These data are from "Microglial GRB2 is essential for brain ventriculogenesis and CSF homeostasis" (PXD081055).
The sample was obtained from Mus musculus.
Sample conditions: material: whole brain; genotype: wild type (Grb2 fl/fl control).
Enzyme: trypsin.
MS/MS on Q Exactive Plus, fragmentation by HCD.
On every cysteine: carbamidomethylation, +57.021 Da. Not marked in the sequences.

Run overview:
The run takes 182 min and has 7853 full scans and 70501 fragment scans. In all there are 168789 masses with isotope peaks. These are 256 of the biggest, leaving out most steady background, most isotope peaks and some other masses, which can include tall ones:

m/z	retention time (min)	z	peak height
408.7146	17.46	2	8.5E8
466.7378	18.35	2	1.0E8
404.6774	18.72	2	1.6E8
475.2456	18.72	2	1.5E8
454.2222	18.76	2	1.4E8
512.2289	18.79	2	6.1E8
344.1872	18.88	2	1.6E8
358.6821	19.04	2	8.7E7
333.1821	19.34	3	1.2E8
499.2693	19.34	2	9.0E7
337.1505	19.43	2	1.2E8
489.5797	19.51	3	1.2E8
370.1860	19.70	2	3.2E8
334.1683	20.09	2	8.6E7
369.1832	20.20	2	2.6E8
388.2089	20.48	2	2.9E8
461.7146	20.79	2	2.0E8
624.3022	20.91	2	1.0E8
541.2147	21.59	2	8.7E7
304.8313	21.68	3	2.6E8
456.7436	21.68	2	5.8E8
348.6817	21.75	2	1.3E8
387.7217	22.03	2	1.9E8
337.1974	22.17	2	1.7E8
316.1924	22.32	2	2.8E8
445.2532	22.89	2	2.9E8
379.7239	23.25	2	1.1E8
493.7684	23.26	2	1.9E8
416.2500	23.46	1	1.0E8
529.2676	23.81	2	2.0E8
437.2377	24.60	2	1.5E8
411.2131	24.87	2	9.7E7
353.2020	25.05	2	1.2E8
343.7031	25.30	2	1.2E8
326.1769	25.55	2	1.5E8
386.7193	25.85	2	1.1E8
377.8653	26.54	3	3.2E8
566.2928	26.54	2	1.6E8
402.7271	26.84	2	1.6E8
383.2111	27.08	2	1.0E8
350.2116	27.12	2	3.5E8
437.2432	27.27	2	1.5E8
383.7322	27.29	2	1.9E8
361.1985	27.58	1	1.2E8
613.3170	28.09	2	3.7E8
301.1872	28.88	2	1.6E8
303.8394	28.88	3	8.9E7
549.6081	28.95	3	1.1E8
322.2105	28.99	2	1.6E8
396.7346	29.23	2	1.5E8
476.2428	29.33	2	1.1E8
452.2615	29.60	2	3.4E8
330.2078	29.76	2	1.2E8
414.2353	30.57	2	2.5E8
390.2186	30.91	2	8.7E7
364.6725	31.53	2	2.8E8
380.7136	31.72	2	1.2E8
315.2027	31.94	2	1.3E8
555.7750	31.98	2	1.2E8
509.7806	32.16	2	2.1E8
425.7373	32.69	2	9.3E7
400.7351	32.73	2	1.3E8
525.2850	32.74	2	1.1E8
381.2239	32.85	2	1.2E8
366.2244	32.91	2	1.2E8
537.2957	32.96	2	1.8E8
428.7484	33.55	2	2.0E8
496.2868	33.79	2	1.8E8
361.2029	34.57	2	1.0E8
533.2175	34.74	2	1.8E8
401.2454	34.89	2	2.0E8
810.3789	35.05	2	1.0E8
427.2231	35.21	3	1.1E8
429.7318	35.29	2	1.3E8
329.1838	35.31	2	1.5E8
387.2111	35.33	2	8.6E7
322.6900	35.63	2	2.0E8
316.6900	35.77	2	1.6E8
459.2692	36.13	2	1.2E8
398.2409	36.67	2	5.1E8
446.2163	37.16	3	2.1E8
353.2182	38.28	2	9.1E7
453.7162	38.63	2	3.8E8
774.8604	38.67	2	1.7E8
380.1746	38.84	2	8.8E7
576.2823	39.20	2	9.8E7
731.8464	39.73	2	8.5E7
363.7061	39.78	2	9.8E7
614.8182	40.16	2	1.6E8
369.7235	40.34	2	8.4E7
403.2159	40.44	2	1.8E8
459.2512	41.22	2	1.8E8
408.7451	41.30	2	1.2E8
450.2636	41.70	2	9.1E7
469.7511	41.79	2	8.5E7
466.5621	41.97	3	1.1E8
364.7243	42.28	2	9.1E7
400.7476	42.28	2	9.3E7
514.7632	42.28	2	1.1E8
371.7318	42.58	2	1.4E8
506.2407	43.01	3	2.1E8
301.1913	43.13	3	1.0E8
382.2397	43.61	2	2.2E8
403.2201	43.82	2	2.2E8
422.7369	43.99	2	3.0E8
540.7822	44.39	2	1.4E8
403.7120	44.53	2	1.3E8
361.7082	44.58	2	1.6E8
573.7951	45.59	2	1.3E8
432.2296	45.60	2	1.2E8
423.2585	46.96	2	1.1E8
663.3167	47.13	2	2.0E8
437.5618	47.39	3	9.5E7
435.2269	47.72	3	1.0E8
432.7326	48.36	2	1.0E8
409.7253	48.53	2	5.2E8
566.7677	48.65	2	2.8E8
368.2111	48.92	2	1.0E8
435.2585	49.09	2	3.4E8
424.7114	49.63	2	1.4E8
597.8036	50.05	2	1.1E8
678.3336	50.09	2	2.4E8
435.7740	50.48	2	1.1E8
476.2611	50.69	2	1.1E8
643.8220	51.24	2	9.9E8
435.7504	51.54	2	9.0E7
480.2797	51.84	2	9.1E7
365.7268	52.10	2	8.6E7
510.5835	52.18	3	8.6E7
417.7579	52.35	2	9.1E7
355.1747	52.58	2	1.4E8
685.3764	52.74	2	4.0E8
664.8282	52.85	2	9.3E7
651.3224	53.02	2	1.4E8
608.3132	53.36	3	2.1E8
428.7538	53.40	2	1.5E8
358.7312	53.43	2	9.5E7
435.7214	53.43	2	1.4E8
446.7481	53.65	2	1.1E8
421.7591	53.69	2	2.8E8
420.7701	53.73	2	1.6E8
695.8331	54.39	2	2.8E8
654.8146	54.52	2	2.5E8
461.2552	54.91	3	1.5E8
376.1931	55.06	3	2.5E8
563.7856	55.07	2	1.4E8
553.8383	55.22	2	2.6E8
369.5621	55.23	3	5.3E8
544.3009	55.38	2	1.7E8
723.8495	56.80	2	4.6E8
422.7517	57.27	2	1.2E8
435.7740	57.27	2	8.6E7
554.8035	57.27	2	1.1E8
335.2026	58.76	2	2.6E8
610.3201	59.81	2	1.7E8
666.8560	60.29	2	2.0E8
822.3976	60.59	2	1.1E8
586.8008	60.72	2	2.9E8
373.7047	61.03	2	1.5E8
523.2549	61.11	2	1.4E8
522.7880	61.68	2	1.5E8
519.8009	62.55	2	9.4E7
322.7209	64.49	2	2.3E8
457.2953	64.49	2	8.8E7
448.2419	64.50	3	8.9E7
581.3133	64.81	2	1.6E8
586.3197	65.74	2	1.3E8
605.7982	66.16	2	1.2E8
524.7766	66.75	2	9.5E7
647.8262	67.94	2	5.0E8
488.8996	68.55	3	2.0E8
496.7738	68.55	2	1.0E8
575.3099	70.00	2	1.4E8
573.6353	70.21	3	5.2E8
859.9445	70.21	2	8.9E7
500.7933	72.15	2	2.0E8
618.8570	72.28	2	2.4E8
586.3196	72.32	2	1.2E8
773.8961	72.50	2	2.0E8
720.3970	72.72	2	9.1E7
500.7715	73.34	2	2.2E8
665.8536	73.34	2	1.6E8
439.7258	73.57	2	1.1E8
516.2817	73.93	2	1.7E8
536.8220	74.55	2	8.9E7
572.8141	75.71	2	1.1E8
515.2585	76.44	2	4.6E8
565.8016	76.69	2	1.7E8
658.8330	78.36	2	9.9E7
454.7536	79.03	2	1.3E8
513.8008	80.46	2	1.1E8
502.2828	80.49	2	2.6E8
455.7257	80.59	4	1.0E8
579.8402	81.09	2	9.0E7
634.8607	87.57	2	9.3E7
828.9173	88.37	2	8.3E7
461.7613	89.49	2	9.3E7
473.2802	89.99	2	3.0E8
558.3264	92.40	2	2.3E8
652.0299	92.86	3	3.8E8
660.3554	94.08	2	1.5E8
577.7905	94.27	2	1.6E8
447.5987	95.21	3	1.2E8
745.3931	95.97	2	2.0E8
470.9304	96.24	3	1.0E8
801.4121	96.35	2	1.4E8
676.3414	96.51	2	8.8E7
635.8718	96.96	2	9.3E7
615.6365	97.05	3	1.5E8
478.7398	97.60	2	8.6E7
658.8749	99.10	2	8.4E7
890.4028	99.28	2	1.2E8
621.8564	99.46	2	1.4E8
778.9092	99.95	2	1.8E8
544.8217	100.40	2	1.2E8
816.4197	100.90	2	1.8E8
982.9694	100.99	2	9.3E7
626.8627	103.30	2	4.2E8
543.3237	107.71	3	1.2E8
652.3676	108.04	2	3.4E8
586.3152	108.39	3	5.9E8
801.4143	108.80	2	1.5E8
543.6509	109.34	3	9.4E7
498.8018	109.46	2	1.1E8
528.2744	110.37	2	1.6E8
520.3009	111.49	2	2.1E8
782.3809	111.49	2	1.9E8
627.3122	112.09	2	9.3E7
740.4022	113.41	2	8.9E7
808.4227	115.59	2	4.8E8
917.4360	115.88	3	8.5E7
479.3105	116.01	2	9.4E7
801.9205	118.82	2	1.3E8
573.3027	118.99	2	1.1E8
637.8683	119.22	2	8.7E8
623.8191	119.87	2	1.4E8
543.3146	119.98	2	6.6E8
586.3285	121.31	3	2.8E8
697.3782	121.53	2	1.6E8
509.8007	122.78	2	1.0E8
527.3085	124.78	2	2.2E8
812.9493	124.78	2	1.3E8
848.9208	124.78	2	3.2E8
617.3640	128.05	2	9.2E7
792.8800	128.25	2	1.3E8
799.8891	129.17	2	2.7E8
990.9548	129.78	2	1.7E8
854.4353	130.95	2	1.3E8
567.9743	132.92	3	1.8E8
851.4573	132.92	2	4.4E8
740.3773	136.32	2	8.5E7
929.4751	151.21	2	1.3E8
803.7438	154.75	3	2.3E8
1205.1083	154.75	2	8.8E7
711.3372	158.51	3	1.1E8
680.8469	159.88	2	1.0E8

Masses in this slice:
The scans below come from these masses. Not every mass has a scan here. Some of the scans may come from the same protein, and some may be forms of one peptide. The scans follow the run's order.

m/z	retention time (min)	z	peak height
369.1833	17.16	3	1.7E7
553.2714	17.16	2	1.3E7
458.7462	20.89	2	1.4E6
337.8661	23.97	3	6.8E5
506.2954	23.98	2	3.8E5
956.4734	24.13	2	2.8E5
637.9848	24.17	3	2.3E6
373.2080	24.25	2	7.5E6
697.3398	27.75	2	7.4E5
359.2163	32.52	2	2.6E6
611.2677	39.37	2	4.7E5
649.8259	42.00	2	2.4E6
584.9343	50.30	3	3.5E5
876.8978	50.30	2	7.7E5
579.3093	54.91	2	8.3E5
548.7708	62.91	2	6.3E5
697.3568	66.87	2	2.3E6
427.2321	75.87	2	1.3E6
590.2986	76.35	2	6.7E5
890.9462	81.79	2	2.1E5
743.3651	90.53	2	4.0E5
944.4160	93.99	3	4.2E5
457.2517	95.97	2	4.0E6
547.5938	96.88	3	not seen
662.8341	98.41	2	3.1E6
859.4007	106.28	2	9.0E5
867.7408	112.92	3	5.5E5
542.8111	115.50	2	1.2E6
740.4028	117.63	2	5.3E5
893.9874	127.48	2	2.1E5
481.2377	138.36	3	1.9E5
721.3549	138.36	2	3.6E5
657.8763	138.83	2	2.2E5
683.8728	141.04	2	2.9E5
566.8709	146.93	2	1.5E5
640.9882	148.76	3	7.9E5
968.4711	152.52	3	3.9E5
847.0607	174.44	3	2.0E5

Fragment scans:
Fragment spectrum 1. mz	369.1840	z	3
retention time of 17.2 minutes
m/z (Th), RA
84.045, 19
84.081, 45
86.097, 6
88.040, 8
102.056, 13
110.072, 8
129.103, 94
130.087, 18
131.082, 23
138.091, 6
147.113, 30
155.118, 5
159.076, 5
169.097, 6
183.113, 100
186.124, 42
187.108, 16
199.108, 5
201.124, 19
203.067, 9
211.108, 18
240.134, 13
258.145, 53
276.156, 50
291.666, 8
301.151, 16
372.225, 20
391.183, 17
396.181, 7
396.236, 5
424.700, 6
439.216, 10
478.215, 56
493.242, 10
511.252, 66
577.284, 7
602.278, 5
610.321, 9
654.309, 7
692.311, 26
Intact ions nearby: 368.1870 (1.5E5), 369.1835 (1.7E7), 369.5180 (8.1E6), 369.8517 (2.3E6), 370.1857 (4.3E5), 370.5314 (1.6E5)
Candidates: {"EVGKDVSDEK": "secure"}
Protein: Citrate synthase, mitochondrial (Cs, Q9CZU6)
Marked peaks: 147.113: y1 +K; 276.156: y2 +E; 391.183: y3 +D; 478.215: y4 +S; 577.284: y5 +V; 692.311: y6 +D; 439.216: y8 2+ +GK; 129.103: y1-H2O; 130.087: y1-NH3; 211.108: b2-H2O; 199.108: b4-NH3 2+; 511.252: b5-H2O; 610.321: b6-H2O; 102.056: a1; 201.124: a2; 258.145: a3; 169.097: VS-H2O internal; 186.124: GK internal; 187.108: VS internal; 203.067: SD internal; 301.151: GKD internal; 84.045: immonium E-H2O; 84.081: immonium K-NH3; 88.040: immonium D

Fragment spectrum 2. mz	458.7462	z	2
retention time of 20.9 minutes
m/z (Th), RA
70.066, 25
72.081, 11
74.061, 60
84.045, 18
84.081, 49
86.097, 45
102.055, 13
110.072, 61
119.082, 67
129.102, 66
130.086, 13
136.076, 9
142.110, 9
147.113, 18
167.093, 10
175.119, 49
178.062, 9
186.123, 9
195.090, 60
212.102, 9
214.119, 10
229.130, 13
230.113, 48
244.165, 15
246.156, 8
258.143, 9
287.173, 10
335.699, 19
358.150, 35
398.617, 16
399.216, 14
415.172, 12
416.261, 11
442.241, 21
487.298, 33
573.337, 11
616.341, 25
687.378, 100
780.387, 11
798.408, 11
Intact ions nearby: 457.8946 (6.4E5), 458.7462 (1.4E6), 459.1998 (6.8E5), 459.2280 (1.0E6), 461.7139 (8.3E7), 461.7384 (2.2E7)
Candidates: {"TQAEALQR": "secure"}
Protein: Immunity-related GTPase family Q protein (Irgq, Q8VIM9)
Marked peaks: 175.119: y1 +R; 416.261: y3 +LQ; 487.298: y4 +A; 616.341: y5 +E; 687.378: y6 +A; 230.113: b2 +TQ; 798.408: y7-NH3; 399.216: y7-H2O 2+; 212.102: b2-H2O; 74.061: a1; 84.045: immonium E-H2O; 86.097: immonium L/I; 102.055: immonium E

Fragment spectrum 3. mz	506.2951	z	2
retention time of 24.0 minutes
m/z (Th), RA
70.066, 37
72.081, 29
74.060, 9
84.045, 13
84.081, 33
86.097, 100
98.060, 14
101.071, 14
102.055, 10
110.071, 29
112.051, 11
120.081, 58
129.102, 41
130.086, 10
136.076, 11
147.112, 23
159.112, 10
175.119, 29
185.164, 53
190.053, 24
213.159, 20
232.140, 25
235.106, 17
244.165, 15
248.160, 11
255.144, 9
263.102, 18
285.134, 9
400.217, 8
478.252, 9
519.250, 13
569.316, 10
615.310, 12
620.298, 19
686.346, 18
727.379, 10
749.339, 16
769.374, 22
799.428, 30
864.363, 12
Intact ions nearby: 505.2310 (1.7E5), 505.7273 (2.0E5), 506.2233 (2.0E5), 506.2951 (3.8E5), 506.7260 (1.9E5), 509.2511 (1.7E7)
Candidates: {"VIIAHTETK": "secure"}
Protein: Disco-interacting protein 2 homolog A (Dip2a, Q8BWT5)
Marked peaks: 147.112: y1 +K; 248.160: y2 +T; 478.252: y4 +TE; 615.310: y5 +H; 686.346: y6 +A; 799.428: y7 +I; 400.217: y7 2+; 213.159: b2 +VI; 129.102: y1-H2O; 130.086: y1-NH3; 185.164: a2; 72.081: immonium V; 74.060: immonium T; 84.045: immonium E-H2O; 84.081: immonium K-NH3; 86.097: immonium L/I; 102.055: immonium E; 110.071: immonium H
Looks chimeric with: FDETTADGR, charge 2, m/z 506.22; its peaks: 175.119: y1; 232.140: y2; 263.102: b2; 519.250: y5; 620.298: y6; 749.339: y7; 864.363: y8

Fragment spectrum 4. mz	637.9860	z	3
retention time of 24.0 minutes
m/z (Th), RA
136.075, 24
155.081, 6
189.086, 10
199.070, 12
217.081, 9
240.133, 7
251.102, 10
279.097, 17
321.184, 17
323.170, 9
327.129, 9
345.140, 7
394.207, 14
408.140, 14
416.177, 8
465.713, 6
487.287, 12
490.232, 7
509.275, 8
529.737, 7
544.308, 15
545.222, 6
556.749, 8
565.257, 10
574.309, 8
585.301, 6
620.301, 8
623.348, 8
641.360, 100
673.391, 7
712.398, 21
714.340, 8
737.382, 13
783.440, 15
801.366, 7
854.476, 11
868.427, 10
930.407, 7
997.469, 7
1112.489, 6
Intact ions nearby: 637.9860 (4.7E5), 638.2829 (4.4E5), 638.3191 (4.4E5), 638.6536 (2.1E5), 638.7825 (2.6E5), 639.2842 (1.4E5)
Candidates: {"DTQAEKQEQAAAPGPAATK": "secure"}
Protein: Cell cycle exit and neuronal differentiation protein 1 (Cend1, Q9JKC6)
Marked peaks: 487.287: y5; 544.308: y6 +G; 641.360: y7 +P; 321.184: y7 2+; 712.398: y8 +A; 783.440: y9 +A; 854.476: y10 +A; 217.081: b2 +DT; 345.140: b3 +Q; 416.177: b4 +A; 545.222: b5 +E; 801.366: b7 +KQ; 930.407: b8 +E; 465.713: b8 2+; 529.737: b9 2+ +Q; 565.257: b10 2+ +A; 623.348: y7-H2O; 199.070: b2-H2O; 327.129: b3-H2O; 1112.489: b10-NH3; 556.749: b10-NH3 2+; 189.086: a2; 155.081: PG internal; 240.133: AAP internal; 323.170: APGP internal; 394.207: PGPAA internal

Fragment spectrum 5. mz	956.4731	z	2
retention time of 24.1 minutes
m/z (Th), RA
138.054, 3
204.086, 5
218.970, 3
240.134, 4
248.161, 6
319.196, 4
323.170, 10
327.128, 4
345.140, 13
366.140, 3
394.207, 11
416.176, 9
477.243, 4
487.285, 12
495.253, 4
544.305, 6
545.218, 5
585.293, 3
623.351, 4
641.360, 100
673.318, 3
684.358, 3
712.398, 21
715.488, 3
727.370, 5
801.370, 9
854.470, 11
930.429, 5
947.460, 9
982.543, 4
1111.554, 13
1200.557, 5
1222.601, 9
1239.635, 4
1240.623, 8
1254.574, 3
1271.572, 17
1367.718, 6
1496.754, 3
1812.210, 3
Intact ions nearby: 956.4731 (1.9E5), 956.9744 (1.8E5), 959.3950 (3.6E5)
Same neutral mass as scan 4, in a different charge state and at about the same time. Shared peaks include that scan's b5, b7, b8, y5, y6, y7, y8 and y10.
Candidates: {"DTQAEKQEQAAAPGPAATK": "secure"}
Protein: Cell cycle exit and neuronal differentiation protein 1 (Cend1, Q9JKC6)
Marked peaks: 248.161: y2 +TK; 319.196: y3 +A; 487.285: y5 +PA; 544.305: y6 +G; 641.360: y7 +P; 712.398: y8 +A; 854.470: y10 +AA; 982.543: y11 +Q; 1111.554: y12 +E; 1239.635: y13 +Q; 1367.718: y14 +K; 684.358: y14 2+; 1496.754: y15 +E; 345.140: b3 +DTQ; 416.176: b4 +A; 545.218: b5 +E; 673.318: b6 +K; 801.370: b7 +Q; 930.429: b8 +E; 1200.557: b11 +QAA; 1271.572: b12 +A; 623.351: y7-H2O; 1222.601: y13-NH3; 327.128: b3-H2O; 1254.574: b12-NH3; 947.460: parent-H2O 2+; 240.134: AAP internal; 323.170: APGP internal; 394.207: PGPAA internal; 495.253: PGPAAT internal

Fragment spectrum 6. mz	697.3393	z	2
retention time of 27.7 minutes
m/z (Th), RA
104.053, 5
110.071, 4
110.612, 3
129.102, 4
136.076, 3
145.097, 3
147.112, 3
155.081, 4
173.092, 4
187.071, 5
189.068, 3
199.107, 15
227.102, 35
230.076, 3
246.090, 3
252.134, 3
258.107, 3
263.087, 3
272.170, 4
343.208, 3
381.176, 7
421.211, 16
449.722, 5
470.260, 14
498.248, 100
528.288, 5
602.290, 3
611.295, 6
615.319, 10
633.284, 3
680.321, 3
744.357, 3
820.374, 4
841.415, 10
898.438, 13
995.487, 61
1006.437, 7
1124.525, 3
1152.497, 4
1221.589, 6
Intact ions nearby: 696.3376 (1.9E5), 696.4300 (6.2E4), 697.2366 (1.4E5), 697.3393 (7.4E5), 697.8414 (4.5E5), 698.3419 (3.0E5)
Candidates: {"ATPEPGPESGQAPR": "secure"}
Protein: C2 calcium-dependent domain-containing protein 4C (C2cd4c, Q5HZI2)
Marked peaks: 272.170: y2 +PR; 343.208: y3 +A; 528.288: y5 +GQ; 615.319: y6 +S; 744.357: y7 +E; 841.415: y8 +P; 421.211: y8 2+; 898.438: y9 +G; 449.722: y9 2+; 995.487: y10 +P; 498.248: y10 2+; 1124.525: y11 +E; 1221.589: y12 +P; 611.295: y12 2+; 173.092: b2 +AT; 602.290: y12-H2O 2+; 155.081: b2-H2O; 252.134: b3-H2O; 381.176: b4-H2O; 145.097: a2; 199.107: TP internal; 227.102: PE internal

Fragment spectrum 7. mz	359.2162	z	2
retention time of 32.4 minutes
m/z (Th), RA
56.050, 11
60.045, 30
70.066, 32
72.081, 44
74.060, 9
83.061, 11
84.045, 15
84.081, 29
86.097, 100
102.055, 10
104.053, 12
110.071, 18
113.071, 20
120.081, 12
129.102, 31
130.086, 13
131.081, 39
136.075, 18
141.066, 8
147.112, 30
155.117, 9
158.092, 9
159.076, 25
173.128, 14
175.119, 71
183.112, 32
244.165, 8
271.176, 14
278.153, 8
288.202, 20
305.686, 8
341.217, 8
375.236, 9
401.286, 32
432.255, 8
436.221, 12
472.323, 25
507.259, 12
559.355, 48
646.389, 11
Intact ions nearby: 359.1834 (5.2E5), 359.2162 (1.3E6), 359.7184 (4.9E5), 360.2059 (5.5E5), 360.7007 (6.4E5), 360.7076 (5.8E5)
Candidates: {"ASSALLR": "probable"}
Protein: Protocadherin 1 (Pcdh1, F7BJK1)
Marked peaks: 175.119: y1 +R; 288.202: y2 +L; 401.286: y3 +L; 472.323: y4 +A; 559.355: y5 +S; 646.389: y6 +S; 159.076: b2 +AS; 158.092: y1-NH3; 271.176: y2-NH3; 141.066: b2-H2O; 131.081: a2; 60.045: immonium S; 86.097: immonium L/I

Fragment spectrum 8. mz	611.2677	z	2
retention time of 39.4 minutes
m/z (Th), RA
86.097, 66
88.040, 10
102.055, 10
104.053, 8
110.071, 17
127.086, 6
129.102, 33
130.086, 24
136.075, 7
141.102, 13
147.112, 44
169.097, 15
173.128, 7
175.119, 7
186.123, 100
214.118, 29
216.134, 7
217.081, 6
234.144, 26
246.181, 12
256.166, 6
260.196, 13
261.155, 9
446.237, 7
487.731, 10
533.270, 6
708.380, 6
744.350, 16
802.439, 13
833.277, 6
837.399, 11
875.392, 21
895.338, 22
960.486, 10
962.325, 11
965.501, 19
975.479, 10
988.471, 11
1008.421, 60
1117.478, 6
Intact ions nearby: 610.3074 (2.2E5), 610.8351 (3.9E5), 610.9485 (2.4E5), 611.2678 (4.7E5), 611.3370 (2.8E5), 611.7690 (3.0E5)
Candidates: {"CSHFDADEIK": "probable"}
Protein: Calcineurin subunit B type 1 (Ppp3r1, Q63810)
Marked peaks: 147.112: y1 +K; 260.196: y2 +I; 837.399: y7; 487.731: y8 2+ +H; 833.277: b7; 962.325: b8 +E; 129.102: y1-H2O; 130.086: y1-NH3; 86.097: immonium L/I; 88.040: immonium D; 102.055: immonium E; 110.071: immonium H

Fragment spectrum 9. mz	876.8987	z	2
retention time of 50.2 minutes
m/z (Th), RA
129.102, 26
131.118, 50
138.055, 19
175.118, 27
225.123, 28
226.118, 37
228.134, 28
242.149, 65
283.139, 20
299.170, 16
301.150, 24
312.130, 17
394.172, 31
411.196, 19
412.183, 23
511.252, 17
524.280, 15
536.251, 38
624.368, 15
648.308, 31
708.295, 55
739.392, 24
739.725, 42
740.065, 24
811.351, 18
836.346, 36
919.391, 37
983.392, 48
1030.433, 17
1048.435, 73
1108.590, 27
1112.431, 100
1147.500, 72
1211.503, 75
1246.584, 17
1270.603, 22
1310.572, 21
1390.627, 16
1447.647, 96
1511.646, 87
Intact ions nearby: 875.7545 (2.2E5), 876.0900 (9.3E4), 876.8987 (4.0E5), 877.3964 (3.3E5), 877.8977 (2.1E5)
Candidates: {"IQGGSVVEM[Oxidation]QGDEMTR": "secure"}
Protein: Isocitrate dehydrogenase [NADP] cytoplasmic (Idh1, O88844)
Marked peaks: 175.118: y1 +R; 536.251: y4 +EMT; 708.295: y6 +GD; 836.346: y7 +Q; 983.392: y8 +M[Oxidation]; 1112.431: y9 +E; 1211.503: y10 +V; 1310.572: y11 +V; 1511.646: y14 +GGS; 242.149: b2 +IQ; 299.170: b3 +G; 919.391: y8-CH4SO; 1048.435: y9-CH4SO; 1147.500: y10-CH4SO; 1390.627: y13-CH4SO; 1447.647: y14-CH4SO; 811.351: y15-H2O 2+; 225.123: b2-NH3; 524.280: b6-H2O; 301.150: GGSV internal

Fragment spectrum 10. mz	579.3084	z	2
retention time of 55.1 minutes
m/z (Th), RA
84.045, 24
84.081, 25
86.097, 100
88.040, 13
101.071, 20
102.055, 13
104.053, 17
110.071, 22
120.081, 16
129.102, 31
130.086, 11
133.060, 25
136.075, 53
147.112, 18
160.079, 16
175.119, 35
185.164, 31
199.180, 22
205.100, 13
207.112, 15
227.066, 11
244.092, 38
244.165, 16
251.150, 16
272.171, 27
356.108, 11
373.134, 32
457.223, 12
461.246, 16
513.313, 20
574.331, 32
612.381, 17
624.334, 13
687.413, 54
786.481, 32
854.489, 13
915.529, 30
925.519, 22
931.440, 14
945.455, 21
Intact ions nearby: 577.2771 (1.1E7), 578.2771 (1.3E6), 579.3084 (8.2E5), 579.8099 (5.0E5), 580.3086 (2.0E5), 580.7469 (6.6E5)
Candidates: {"MTANQVQIPR": "secure"}
Protein: Lysosome-associated membrane glycoprotein 5 (Lamp5, Q9D387)
Marked peaks: 175.119: y1 +R; 272.171: y2 +P; 513.313: y4 +QI; 612.381: y5 +V; 854.489: y7 +NQ; 925.519: y8 +A; 205.100: a2; 84.045: immonium Q-NH3; 86.097: immonium L/I; 101.071: immonium Q; 104.053: immonium M

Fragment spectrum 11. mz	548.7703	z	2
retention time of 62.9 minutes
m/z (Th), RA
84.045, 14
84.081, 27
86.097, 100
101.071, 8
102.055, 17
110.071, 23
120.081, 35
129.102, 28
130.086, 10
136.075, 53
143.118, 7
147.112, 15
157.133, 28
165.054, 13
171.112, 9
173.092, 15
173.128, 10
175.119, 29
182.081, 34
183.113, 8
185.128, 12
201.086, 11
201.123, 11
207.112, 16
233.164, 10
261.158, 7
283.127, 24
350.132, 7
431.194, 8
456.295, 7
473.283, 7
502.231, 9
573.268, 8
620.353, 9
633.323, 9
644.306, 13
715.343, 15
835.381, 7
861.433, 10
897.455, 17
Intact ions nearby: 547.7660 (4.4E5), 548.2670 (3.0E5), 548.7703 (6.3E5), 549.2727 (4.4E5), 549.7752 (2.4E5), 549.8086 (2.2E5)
Candidates: {"APSM[Oxidation]VAAAVTY": "secure"}
Protein: ATP synthase F(0) complex subunit g, mitochondrial (Atp5mg, Q9CPQ8)
Marked peaks: 182.081: y1 +Y; 283.127: y2 +T; 502.231: b5; 573.268: b6 +A; 644.306: b7 +A; 715.343: b8 +A; 897.455: b10-H2O; 431.194: PSM[Oxidation]V internal; 136.075: immonium Y

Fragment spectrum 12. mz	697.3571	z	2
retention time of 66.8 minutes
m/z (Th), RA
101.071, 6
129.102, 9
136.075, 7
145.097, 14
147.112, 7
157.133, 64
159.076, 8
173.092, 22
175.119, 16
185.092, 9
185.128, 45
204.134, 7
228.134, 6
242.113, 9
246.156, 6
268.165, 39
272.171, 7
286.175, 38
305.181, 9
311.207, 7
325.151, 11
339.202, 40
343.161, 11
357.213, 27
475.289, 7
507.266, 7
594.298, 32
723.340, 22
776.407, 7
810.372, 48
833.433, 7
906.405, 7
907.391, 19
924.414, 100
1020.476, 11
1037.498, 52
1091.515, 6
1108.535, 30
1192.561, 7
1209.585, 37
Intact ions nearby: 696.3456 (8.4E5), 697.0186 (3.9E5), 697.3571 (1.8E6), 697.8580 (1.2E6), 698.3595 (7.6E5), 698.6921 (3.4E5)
Candidates: {"AITALNSESNFAR": "secure"}
Protein: Citrate synthase, mitochondrial (Cs, Q9CZU6)
Marked peaks: 175.119: y1 +R; 246.156: y2 +A; 507.266: y4 +NF; 594.298: y5 +S; 723.340: y6 +E; 810.372: y7 +S; 924.414: y8 +N; 1037.498: y9 +L; 1108.535: y10 +A; 1209.585: y11 +T; 185.128: b2 +AI; 286.175: b3 +T; 357.213: b4 +A; 906.405: y8-H2O; 907.391: y8-NH3; 1020.476: y9-NH3; 1091.515: y10-NH3; 1192.561: y11-NH3; 268.165: b3-H2O; 339.202: b4-H2O; 157.133: a2; 145.097: TA-CO internal; 173.092: TA internal; 228.134: LN internal

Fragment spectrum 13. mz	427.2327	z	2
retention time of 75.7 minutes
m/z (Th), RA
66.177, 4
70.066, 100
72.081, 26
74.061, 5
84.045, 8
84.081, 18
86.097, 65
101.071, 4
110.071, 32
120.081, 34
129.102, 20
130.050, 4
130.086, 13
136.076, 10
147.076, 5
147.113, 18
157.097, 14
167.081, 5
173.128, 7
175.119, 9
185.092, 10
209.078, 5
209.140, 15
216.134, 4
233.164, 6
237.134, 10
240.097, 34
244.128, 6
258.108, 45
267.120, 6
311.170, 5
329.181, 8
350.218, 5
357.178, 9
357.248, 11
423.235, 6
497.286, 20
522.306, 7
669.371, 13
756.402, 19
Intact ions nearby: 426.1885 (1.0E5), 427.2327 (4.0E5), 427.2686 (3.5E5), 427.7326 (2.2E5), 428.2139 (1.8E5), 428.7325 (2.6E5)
Candidates: {"PSFVTFR": "probable"}
Protein: Plexin-A4 (Plxna4, Q80UG2)
Marked peaks: 175.119: y1 +R; 423.235: y3 +TF; 522.306: y4 +V; 669.371: y5 +F; 756.402: y6 +S; 185.092: b2 +PS; 167.081: b2-H2O; 157.097: a2; 70.066: immonium P; 72.081: immonium V; 74.061: immonium T; 120.081: immonium F

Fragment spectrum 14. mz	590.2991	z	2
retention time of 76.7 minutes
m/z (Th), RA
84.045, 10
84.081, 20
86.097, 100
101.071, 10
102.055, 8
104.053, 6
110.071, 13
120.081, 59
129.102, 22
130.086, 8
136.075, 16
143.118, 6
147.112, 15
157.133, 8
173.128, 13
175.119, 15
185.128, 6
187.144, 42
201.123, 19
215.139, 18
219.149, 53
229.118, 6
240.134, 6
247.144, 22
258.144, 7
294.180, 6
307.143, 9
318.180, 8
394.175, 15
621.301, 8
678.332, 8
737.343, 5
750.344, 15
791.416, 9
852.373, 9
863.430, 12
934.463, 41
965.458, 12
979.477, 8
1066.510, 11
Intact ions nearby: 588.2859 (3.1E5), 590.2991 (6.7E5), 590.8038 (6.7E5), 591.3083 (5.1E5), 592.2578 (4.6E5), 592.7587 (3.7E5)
Candidates: {"ISGMIDLDTSK": "secure"}
Protein: Oxysterol-binding protein-related protein 2 (Osbpl2, Q8BX94)
Marked peaks: 147.112: y1 +K; 678.332: y6; 791.416: y7 +I; 979.477: y9 +GM; 1066.510: y10 +S; 201.123: b2 +IS; 258.144: b3 +G; 129.102: y1-H2O; 130.086: y1-NH3; 240.134: b3-H2O; 173.128: a2; 84.081: immonium K-NH3; 86.097: immonium L/I; 104.053: immonium M
Looks chimeric with: FVALENISCK, charge 2, m/z 590.81; its peaks: 247.144: b2; 307.143: y2; 318.180: b3; 394.175: y3; 621.301: y5; 750.344: y6; 863.430: y7; 934.463: y8

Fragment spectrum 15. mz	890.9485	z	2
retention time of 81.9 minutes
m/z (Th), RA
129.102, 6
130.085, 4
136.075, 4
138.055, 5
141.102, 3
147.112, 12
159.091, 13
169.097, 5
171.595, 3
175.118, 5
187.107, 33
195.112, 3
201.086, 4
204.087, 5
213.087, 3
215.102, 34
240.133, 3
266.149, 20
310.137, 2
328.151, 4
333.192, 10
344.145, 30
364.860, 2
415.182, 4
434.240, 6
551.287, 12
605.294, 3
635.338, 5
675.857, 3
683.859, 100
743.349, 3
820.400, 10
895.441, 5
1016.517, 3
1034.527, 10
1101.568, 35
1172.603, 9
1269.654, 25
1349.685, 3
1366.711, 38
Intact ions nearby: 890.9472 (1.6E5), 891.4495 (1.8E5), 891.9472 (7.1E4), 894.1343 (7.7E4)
Candidates: {"DVEAPPAPQNSQLTWK": "secure"}
Protein: Striatin-3 (Strn3, Q9ERG2)
Marked peaks: 147.112: y1 +K; 333.192: y2 +W; 434.240: y3 +T; 1101.568: y9; 551.287: y9 2+; 1172.603: y10 +A; 1269.654: y11 +P; 635.338: y11 2+; 1366.711: y12 +P; 683.859: y12 2+; 215.102: b2 +DV; 344.145: b3 +E; 415.182: b4 +A; 129.102: y1-H2O; 130.085: y1-NH3; 1349.685: y12-NH3; 187.107: a2; 141.102: AP-CO internal; 169.097: AP internal; 195.112: PP internal; 201.086: EA internal; 266.149: APP internal; 159.091: immonium W

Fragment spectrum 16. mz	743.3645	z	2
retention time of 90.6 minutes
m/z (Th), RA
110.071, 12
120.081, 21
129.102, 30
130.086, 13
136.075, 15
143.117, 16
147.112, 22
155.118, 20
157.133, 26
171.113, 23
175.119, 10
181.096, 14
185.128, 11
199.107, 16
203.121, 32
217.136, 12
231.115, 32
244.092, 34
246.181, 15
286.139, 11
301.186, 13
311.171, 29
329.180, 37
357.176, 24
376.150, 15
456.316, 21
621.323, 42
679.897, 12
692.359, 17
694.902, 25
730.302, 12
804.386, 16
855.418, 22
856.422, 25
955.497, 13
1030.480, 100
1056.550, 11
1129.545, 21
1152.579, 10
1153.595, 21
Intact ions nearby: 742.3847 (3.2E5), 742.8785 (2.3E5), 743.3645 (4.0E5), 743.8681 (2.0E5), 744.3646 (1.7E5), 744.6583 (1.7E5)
Candidates: {"ADGIVPETWTDGPK": "probable"}
Protein: Large ribosomal subunit protein uL24m (Mrpl24, Q9CQ06)
Marked peaks: 147.112: y1 +K; 301.186: y3 +GP; 804.386: y7; 1030.480: y9 +PE; 1129.545: y10 +V; 244.092: b3 +ADG; 357.176: b4 +I; 129.102: y1-H2O; 130.086: y1-NH3; 329.180: a4; 286.139: DGI internal; 730.302: PETWTD internal

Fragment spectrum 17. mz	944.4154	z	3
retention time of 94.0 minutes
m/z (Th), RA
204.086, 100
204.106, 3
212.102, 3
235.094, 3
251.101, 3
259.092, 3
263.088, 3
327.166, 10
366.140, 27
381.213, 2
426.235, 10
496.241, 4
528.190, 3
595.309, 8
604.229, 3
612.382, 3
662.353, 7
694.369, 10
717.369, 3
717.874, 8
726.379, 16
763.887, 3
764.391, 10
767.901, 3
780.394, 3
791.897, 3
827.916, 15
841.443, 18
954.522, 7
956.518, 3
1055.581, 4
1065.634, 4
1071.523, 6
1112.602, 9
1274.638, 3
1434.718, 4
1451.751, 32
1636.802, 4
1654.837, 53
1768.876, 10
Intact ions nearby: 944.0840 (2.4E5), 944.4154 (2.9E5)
Candidates: {"AGPN[Glycan:HexNAc2Hex6]GTLFVVDAYK as its M+1 isotope": "probable"}
Protein: Adipocyte plasma membrane-associated protein (Apmap, Q9D7N9)
Marked peaks: 381.213: y3 +AYK; 496.241: y4 +D; 595.309: y5 +V; 694.369: y6 +V; 841.443: y7 +F; 954.522: y8 +L; 1055.581: y9 +T; 1112.602: y10 +G; 662.353: y12 2+ +PN; 956.518: b10; 204.086: oxonium HexNAc; 366.140: oxonium HexHexNAc; 528.190: oxonium Hex2HexNAc; 726.379: Y0 2+; 827.916: Y1 2+; 1451.751: Y0; 1654.837: Y1; 212.102: PN internal

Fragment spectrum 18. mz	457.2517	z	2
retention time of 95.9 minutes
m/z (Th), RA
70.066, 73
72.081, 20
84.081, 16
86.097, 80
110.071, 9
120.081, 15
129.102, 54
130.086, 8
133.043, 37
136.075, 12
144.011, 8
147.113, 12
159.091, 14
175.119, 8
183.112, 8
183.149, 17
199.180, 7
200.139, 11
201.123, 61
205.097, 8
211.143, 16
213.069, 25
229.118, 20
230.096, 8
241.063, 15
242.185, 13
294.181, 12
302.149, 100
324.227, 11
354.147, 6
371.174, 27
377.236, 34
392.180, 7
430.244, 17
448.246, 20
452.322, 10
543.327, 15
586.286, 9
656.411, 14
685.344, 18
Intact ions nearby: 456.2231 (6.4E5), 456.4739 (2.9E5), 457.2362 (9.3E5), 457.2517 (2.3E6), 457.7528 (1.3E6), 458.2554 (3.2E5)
Candidates: {"PLCLSPAR": "probable"}
Protein: Ets transcription factor Spi-B (O35905)
Marked peaks: 175.119: y1 +R; 430.244: y4 +SPA; 543.327: y5 +L; 211.143: b2 +PL; 371.174: b3 +C; 685.344: y6-H2O; 183.149: a2; 448.246: parent-H2O 2+; 70.066: immonium P; 86.097: immonium L/I; 133.043: immonium C(cam)

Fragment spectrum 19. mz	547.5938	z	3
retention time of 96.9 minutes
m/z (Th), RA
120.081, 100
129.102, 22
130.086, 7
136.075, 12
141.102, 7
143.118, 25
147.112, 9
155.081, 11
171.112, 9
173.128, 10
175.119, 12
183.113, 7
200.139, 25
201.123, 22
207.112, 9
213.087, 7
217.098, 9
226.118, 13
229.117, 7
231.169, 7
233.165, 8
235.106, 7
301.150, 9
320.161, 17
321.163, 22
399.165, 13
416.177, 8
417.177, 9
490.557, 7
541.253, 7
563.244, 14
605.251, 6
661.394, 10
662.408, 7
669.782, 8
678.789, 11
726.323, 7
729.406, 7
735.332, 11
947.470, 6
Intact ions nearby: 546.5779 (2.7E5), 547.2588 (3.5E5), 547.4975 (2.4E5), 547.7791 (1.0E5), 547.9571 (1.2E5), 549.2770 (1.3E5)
Candidates: no reliable match

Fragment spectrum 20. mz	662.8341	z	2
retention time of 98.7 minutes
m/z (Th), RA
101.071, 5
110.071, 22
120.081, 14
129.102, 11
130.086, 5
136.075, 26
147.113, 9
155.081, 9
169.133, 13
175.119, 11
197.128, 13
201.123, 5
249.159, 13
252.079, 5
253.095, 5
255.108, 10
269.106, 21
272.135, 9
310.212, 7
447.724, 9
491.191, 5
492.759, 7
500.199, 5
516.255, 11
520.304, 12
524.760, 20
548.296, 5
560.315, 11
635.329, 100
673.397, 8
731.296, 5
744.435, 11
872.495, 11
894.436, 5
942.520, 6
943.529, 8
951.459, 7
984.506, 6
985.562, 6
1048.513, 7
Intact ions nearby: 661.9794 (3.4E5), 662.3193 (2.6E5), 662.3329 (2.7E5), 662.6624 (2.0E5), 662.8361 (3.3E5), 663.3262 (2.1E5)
Candidates: {"YLPGPLQDM[Oxidation]FK": "probable"}
Protein: Complexin-2 (Cplx2, P84086) (or a close relative)
Marked peaks: 147.113: y1 +K; 894.436: y7; 447.724: y7 2+; 951.459: y8 +G; 1048.513: y9 +P; 524.760: y9 2+; 129.102: y1-H2O; 130.086: y1-NH3; 492.759: y9-CH4SO 2+; 249.159: a2; 101.071: immonium Q; 120.081: immonium F; 136.075: immonium Y

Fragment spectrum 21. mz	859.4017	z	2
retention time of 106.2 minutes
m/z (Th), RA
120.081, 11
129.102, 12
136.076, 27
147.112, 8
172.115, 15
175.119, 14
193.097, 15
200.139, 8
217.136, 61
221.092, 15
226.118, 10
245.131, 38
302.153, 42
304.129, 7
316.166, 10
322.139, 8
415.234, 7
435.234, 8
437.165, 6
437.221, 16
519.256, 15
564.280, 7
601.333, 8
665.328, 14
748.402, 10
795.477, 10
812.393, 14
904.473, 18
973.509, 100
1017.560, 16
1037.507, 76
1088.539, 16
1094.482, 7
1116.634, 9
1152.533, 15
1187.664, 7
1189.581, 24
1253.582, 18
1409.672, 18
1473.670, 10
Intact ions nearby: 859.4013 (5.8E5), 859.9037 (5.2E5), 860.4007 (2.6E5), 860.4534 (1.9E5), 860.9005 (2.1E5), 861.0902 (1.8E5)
Candidates: {"MLGYTDPQFTELM[Oxidation]R": "secure"}
Protein: Citrate synthase, mitochondrial (Cs, Q9CZU6)
Marked peaks: 175.119: y1 +R; 435.234: y3 +LM[Oxidation]; 564.280: y4 +E; 665.328: y5 +T; 812.393: y6 +F; 1037.507: y8 +PQ; 519.256: y8 2+; 1152.533: y9 +D; 1253.582: y10 +T; 1473.670: y12 +GY; 245.131: b2 +ML; 302.153: b3 +G; 601.333: y5-CH4SO; 748.402: y6-CH4SO; 973.509: y8-CH4SO; 1088.539: y9-CH4SO; 1189.581: y10-CH4SO; 1409.672: y12-CH4SO; 217.136: a2; 193.097: GY-CO internal; 221.092: GY internal; 226.118: PQ internal; 304.129: GYT-H2O internal; 322.139: GYT internal; 437.165: GYTD internal; 120.081: immonium F; 136.076: immonium Y

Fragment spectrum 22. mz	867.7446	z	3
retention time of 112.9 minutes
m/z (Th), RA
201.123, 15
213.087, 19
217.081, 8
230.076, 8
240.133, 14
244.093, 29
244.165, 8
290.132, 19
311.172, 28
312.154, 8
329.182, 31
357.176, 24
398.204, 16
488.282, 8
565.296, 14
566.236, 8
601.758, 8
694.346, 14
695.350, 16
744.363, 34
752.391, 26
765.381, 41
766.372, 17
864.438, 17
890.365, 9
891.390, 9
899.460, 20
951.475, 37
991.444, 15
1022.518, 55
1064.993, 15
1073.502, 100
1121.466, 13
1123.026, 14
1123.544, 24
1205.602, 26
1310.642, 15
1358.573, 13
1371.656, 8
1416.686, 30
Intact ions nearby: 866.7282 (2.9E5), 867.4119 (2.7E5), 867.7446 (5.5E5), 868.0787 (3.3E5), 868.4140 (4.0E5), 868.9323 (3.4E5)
Compared with scan 16, this peptide measures about 1115.50 Da heavier. Shared peaks include that scan's b3 and b4. Moved by the same mass: that scan's y3 to 1416.686 (y13 here).
Candidates: {"ADGIVPETWTDGPKDTSVEDALER": "probable"}
Protein: Large ribosomal subunit protein uL24m (Mrpl24, Q9CQ06)
Marked peaks: 488.282: y4; 1416.686: y13; 766.372: y14 2+ +D; 1073.502: y19 2+; 1123.026: y20 2+ +V; 244.093: b3 +ADG; 357.176: b4 +I; 1064.993: y19-NH3 2+; 765.381: b8-H2O; 991.444: b19-NH3 2+; 329.182: a4; 398.204: DGPK internal
Looks chimeric with: STDRDWETASAASSLASVAEYTGPK, charge 3, m/z 867.41; its peaks: 244.165: y2; 565.296: y5; 890.365: b7; 951.475: y9; 1022.518: y10

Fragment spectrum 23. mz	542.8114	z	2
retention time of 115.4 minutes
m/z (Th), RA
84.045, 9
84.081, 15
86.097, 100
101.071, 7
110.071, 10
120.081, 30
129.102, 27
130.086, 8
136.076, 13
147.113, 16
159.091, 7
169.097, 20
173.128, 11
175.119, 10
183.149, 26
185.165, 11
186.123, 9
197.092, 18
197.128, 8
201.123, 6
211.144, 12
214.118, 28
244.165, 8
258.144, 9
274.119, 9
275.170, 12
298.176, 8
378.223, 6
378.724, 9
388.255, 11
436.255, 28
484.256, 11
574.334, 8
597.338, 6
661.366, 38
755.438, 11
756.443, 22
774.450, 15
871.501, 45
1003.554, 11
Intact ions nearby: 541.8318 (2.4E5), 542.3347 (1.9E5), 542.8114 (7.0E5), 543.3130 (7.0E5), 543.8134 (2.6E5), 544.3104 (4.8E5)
Candidates: {"VNPLSWIQK": "secure"}
Protein: Disco-interacting protein 2 homolog A (Dip2a, Q8BWT5)
Marked peaks: 147.113: y1 +K; 275.170: y2 +Q; 388.255: y3 +I; 574.334: y4 +W; 661.366: y5 +S; 774.450: y6 +L; 871.501: y7 +P; 436.255: y7 2+; 214.118: b2 +VN; 129.102: y1-H2O; 130.086: y1-NH3; 258.144: y2-NH3; 756.443: y6-H2O; 378.724: y6-H2O 2+; 197.092: b2-NH3; 186.123: a2; 173.128: LS-CO internal; 183.149: PL-CO internal; 201.123: LS internal; 211.144: PL internal; 274.119: SW internal; 298.176: PLS internal; 484.256: PLSW internal; 597.338: PLSWI internal; 84.045: immonium Q-NH3; 84.081: immonium K-NH3; 86.097: immonium L/I; 101.071: immonium Q; 159.091: immonium W

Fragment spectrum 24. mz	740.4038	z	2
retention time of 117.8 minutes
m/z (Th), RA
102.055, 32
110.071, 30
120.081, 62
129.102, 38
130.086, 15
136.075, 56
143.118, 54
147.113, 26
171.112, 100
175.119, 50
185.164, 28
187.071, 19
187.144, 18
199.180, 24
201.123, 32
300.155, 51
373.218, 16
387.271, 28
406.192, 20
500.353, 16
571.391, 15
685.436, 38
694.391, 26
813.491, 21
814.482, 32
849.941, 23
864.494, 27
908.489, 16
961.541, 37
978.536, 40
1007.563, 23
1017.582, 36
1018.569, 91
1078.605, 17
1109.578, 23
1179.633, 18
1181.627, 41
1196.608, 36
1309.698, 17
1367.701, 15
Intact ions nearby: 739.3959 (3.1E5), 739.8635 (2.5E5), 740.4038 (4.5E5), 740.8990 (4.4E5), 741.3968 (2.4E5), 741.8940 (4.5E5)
Candidates: {"AVLSMNGLSYGVIR": "secure"}
Protein: Disco-interacting protein 2 homolog A (Dip2a, Q8BWT5)
Marked peaks: 175.119: y1 +R; 387.271: y3 +VI; 694.391: y6 +SYG; 864.494: y8 +GL; 978.536: y9 +N; 1109.578: y10 +M; 1196.608: y11 +S; 1309.698: y12 +L; 171.112: b2 +AV; 143.118: a2; 136.075: immonium Y
Looks chimeric with: LGEYGFQNAILVR, charge 2, m/z 740.40; its peaks: 300.155: b3; 500.353: y4; 571.391: y5; 685.436: y6; 813.491: y7; 1017.582: y9

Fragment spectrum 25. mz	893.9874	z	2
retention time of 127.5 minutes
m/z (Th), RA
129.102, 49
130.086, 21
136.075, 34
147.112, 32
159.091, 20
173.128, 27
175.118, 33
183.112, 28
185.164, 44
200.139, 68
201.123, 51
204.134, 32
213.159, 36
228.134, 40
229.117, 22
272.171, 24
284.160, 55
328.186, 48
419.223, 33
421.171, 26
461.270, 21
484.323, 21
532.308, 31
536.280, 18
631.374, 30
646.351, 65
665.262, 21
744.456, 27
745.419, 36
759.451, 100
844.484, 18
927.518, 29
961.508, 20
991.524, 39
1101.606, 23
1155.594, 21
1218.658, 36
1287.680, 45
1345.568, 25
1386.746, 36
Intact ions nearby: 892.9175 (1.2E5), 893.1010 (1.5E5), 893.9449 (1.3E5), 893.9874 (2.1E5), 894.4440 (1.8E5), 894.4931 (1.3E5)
Candidates: {"LSTVVDADEIIVLSQGK": "probable"}
Protein: Iron-sulfur clusters transporter ABCB7, mitochondrial (Abcb7, Q61102)
Marked peaks: 147.112: y1 +K; 204.134: y2 +G; 419.223: y4 +SQ; 532.308: y5 +L; 631.374: y6 +V; 744.456: y7 +I; 1101.606: y10 +DEI; 1287.680: y12 +DA; 1386.746: y13 +V; 201.123: b2 +LS; 129.102: y1-H2O; 130.086: y1-NH3; 183.112: b2-H2O; 284.160: b3-H2O; 173.128: a2

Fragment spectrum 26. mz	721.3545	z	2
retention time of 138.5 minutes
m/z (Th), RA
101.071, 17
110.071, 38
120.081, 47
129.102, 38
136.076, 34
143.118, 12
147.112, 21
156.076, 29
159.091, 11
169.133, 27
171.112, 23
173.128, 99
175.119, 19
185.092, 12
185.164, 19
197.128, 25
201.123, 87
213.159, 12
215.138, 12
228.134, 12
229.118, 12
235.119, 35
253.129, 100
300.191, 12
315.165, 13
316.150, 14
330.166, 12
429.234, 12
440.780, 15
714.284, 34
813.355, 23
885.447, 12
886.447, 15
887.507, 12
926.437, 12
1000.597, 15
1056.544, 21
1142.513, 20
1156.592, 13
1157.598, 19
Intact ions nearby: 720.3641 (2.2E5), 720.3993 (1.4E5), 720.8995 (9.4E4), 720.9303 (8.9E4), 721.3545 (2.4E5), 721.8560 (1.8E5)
Candidates: {"SIVTDLVSQMDPH": "secure"}
Protein: Dynamin-like GTPase OPA1, mitochondrial (Opa1, P58281)
Marked peaks: 156.076: y1 +H; 253.129: y2 +P; 714.284: y6; 813.355: y7 +V; 926.437: y8 +L; 1142.513: y10 +TD; 201.123: b2 +SI; 300.191: b3 +V; 235.119: y2-H2O; 1056.544: b10-H2O; 173.128: a2; 185.164: IV-CO internal; 213.159: IV internal; 229.118: DL internal; 315.165: VSQ internal; 316.150: VTD internal; 330.166: TDL internal; 429.234: IVTD internal; 101.071: immonium Q; 110.071: immonium H

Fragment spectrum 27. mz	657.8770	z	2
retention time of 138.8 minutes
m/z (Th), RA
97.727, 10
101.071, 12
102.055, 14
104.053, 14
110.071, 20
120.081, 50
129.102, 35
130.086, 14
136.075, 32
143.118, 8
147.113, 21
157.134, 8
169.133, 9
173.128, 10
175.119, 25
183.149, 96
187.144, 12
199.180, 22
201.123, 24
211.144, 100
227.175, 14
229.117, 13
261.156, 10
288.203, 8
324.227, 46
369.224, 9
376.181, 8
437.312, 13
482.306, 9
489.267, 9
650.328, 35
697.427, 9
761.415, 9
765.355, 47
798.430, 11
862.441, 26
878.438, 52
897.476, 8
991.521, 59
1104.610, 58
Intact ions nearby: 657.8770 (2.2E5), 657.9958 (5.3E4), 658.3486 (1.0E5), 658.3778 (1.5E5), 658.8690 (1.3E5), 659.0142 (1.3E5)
Candidates: {"PIILLDSLSGMR": "secure"}
Protein: Deubiquitinating protein VCPIP1 (Vcpip1, Q8CDG3)
Marked peaks: 175.119: y1 +R; 650.328: y6; 765.355: y7 +D; 878.438: y8 +L; 991.521: y9 +L; 1104.610: y10 +I; 211.144: b2 +PI; 324.227: b3 +I; 437.312: b4 +L; 183.149: a2; 173.128: SL-CO internal; 199.180: II-CO internal; 201.123: SL internal; 227.175: II internal; 229.117: LD internal; 104.053: immonium M

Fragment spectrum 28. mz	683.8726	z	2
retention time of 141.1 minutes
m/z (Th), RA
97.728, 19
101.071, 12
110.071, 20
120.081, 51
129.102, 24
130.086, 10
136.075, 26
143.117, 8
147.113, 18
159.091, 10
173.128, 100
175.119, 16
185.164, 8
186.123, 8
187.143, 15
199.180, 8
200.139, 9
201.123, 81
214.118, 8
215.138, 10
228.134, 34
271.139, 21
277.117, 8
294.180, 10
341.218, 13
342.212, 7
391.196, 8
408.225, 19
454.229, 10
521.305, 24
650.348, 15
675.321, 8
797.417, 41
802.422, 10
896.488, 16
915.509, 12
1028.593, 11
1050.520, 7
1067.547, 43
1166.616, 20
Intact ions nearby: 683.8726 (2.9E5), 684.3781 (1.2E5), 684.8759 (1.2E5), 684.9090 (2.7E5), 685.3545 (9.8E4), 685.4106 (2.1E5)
Candidates: {"SLVGNVFELNFK": "secure"}
Protein: Dolichyl-diphosphooligosaccharide--protein glycosyltransferase subunit 2 (Rpn2, Q9DBG6)
Marked peaks: 147.113: y1 +K; 294.180: y2 +F; 408.225: y3 +N; 521.305: y4 +L; 650.348: y5 +E; 797.417: y6 +F; 896.488: y7 +V; 1067.547: y9 +GN; 1166.616: y10 +V; 201.123: b2 +SL; 129.102: y1-H2O; 130.086: y1-NH3; 391.196: y3-NH3; 1050.520: y9-NH3; 454.229: b5-NH3; 173.128: a2; 186.123: NV-CO internal; 200.139: LN-CO internal; 214.118: NV internal; 228.134: LN internal; 271.139: VGN internal; 277.117: FE internal; 120.081: immonium F

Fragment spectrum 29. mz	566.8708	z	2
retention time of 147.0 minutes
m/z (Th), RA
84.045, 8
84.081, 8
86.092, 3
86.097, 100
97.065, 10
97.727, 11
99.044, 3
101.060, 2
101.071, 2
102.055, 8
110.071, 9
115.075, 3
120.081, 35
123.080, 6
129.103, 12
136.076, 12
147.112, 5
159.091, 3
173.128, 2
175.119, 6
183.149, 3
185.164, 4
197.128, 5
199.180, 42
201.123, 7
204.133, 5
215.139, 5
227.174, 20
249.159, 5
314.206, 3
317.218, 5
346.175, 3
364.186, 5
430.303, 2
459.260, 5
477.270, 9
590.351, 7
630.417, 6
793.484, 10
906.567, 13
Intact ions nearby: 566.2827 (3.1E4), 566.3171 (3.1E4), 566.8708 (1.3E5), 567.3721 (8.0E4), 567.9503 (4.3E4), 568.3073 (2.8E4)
Candidates: {"LIIYSLLIGK": "secure"}
Protein: von Willebrand factor A domain-containing protein 5A (AW551984, Q8BGF0)
Marked peaks: 147.112: y1 +K; 204.133: y2 +G; 317.218: y3 +I; 430.303: y4 +L; 630.417: y6 +SL; 793.484: y7 +Y; 906.567: y8 +I; 227.174: b2 +LI; 590.351: b5 +IYS; 129.103: y1-H2O; 199.180: a2; 173.128: SL-CO internal; 201.123: SL internal; 314.206: SLL internal; 346.175: IYS-H2O internal; 364.186: IYS internal; 477.270: IIYS internal; 84.081: immonium K-NH3; 86.097: immonium L/I; 136.076: immonium Y

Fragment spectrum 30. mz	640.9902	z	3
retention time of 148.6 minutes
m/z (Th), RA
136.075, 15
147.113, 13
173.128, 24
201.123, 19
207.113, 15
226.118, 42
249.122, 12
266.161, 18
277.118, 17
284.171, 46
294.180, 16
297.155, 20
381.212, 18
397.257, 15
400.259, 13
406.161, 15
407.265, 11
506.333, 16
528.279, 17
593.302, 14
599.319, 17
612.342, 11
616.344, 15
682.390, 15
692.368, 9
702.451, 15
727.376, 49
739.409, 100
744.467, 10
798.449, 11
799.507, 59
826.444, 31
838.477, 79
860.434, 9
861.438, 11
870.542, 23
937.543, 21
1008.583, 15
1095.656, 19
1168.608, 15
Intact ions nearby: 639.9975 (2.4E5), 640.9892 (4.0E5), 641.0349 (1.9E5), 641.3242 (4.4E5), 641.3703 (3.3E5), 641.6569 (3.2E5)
Candidates: {"ISFEEFCAVVGGLDIHK": "secure"}
Protein: Calcineurin subunit B type 1 (Ppp3r1, Q63810)
Marked peaks: 147.113: y1 +K; 284.171: y2 +H; 397.257: y3 +I; 682.390: y6 +GLD; 739.409: y7 +G; 838.477: y8 +V; 937.543: y9 +V; 1008.583: y10 +A; 1168.608: y11 +C; 201.123: b2 +IS; 266.161: y2-H2O; 173.128: a2; 406.161: FEE internal

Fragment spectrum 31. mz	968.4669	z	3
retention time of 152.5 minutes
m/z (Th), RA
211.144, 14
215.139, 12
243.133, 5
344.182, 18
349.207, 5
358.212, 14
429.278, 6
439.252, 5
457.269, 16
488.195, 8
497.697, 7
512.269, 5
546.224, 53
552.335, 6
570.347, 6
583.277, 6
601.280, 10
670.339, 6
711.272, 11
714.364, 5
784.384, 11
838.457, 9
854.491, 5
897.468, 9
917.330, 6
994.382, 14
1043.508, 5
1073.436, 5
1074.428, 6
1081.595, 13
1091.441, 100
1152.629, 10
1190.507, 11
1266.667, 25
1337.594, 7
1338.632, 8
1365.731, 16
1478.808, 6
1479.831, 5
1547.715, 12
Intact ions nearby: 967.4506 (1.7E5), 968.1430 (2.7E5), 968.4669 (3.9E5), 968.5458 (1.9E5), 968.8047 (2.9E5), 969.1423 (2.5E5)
Candidates: {"DETAALLNSAGLGAAPLFVPPADCSSSDR as its M+1 isotope": "probable"}
Protein: Immunity-related GTPase family Q protein (Irgq, Q8VIM9)
Marked peaks: 711.272: y6; 994.382: y9 +PAD; 497.697: y9 2+; 1091.441: y10 +P; 546.224: y10 2+; 1190.507: y11 +V; 1547.715: y14 +PLF; 488.195: b5; 601.280: b6 +L; 714.364: b7 +L; 1043.508: b11; 1073.436: y10-H2O; 583.277: b6-H2O; 211.144: PL internal; 358.212: PLF internal

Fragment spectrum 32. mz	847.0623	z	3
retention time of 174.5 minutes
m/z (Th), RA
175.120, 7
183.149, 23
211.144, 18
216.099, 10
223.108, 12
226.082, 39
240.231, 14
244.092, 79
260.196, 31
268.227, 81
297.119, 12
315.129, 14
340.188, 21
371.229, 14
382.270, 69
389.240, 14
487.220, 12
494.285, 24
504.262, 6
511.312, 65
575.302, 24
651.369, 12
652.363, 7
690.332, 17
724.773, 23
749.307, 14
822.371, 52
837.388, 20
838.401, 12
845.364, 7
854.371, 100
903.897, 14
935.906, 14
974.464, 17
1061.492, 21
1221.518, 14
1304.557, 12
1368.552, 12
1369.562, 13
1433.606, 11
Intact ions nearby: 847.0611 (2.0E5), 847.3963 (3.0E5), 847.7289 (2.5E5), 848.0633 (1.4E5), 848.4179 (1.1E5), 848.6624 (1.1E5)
Candidates: {"[Myristoyl]-GNEASYPLEM[Oxidation]CSHFDADEIK": "probable"}
Protein: Calcineurin subunit B type 1 (Ppp3r1, Q63810)
Marked peaks: 260.196: y2 +IK; 389.240: y3 +E; 504.262: y4 +D; 575.302: y5 +A; 690.332: y6 +D; 837.388: y7 +F; 974.464: y8 +H; 1061.492: y9 +S; 1221.518: y10 +C; 1368.552: y11 +M[Oxidation]; 749.307: y12 2+ +E; 854.371: y14 2+ +PL; 935.906: y15 2+ +Y; 268.227: b1 +[Myristoyl]-G; 382.270: b2 +N; 511.312: b3 +E; 371.229: y3-H2O; 1304.557: y11-CH4SO; 1433.606: y12-CH4SO; 822.371: y14-CH4SO 2+; 845.364: y14-H2O 2+; 903.897: y15-CH4SO 2+; 494.285: b3-NH3; 651.369: b5-H2O; 652.363: b5-NH3; 240.231: a1; 183.149: PL-CO internal; 211.144: PL internal; 216.099: NE-CO internal; 226.082: NE-H2O internal; 244.092: NE internal; 297.119: NEA-H2O internal; 315.129: NEA internal; 340.188: PLE internal; 487.220: PLEM[Oxidation] internal; 1369.562: y11 M+1

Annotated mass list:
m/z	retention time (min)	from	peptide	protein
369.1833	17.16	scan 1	EVGKDVSDEK	Cs
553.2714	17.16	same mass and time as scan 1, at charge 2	EVGKDVSDEK	Cs
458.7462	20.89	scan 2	TQAEALQR	Irgq
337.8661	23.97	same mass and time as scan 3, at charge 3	VIIAHTETK	Dip2a
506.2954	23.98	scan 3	VIIAHTETK	Dip2a
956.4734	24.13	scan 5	DTQAEKQEQAAAPGPAATK	Cend1
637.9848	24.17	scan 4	DTQAEKQEQAAAPGPAATK	Cend1
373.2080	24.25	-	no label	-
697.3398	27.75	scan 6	ATPEPGPESGQAPR	C2cd4c
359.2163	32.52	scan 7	ASSALLR	Pcdh1
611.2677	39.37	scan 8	CSHFDADEIK	Ppp3r1
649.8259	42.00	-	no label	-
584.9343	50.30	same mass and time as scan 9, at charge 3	IQGGSVVEM[Oxidation]QGDEMTR	Idh1
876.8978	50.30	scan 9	IQGGSVVEM[Oxidation]QGDEMTR	Idh1
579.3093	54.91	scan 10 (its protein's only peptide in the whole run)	MTANQVQIPR	Lamp5 (rests on one peptide)
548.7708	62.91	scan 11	APSM[Oxidation]VAAAVTY	Atp5mg
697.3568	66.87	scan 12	AITALNSESNFAR	Cs
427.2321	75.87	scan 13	PSFVTFR	Plxna4
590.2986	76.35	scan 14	ISGMIDLDTSK	Osbpl2
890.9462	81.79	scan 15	DVEAPPAPQNSQLTWK	Strn3
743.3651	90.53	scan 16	ADGIVPETWTDGPK	Mrpl24
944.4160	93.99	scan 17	AGPN[Glycan:HexNAc2Hex6]GTLFVVDAYK as its M+1 isotope	Apmap
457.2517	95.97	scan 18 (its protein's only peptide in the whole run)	PLCLSPAR	Ets transcription factor Spi-B (O35905) (rests on one peptide)
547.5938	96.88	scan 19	no label	-
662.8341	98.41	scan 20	YLPGPLQDM[Oxidation]FK	Cplx2 (or a close relative)
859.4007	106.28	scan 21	MLGYTDPQFTELM[Oxidation]R	Cs
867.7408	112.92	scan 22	ADGIVPETWTDGPKDTSVEDALER	Mrpl24
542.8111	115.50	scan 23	VNPLSWIQK	Dip2a
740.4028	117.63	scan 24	AVLSMNGLSYGVIR	Dip2a
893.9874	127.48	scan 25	LSTVVDADEIIVLSQGK	Abcb7
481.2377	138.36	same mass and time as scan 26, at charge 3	SIVTDLVSQMDPH	Opa1
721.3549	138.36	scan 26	SIVTDLVSQMDPH	Opa1
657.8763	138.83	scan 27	PIILLDSLSGMR	Vcpip1
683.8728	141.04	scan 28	SLVGNVFELNFK	Rpn2
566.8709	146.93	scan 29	LIIYSLLIGK	von Willebrand factor A domain-containing protein 5A (Q8BGF0)
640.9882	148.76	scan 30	ISFEEFCAVVGGLDIHK	Ppp3r1
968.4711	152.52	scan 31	DETAALLNSAGLGAAPLFVPPADCSSSDR as its M+1 isotope	Irgq
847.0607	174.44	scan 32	[Myristoyl]-GNEASYPLEM[Oxidation]CSHFDADEIK	Ppp3r1

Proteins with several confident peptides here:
- Scans 1, 12 and 21: 3 peptides of Citrate synthase, mitochondrial (Cs, Q9CZU6). These scans cover residues 171-183, 243-256 and 318-327 of its 464 residues.
- Scans 2 and 31: 2 peptides of Immunity-related GTPase family Q protein (Irgq, Q8VIM9). These scans cover residues 129-157 and 170-177 of its 583 residues.
- Scans 3, 23 and 24: 3 peptides of Disco-interacting protein 2 homolog A (Dip2a, Q8BWT5). These scans cover residues 539-547, 643-656 and 1322-1330 of its 1523 residues.
- Scans 8, 30 and 32: 3 peptides of Calcineurin subunit B type 1 (Ppp3r1, Q63810). These scans cover residues 2-21 and 148-164 of its 170 residues.
- Scans 16 and 22: 2 peptides of Large ribosomal subunit protein uL24m (Mrpl24, Q9CQ06). These scans cover residues 162-185 of its 216 residues.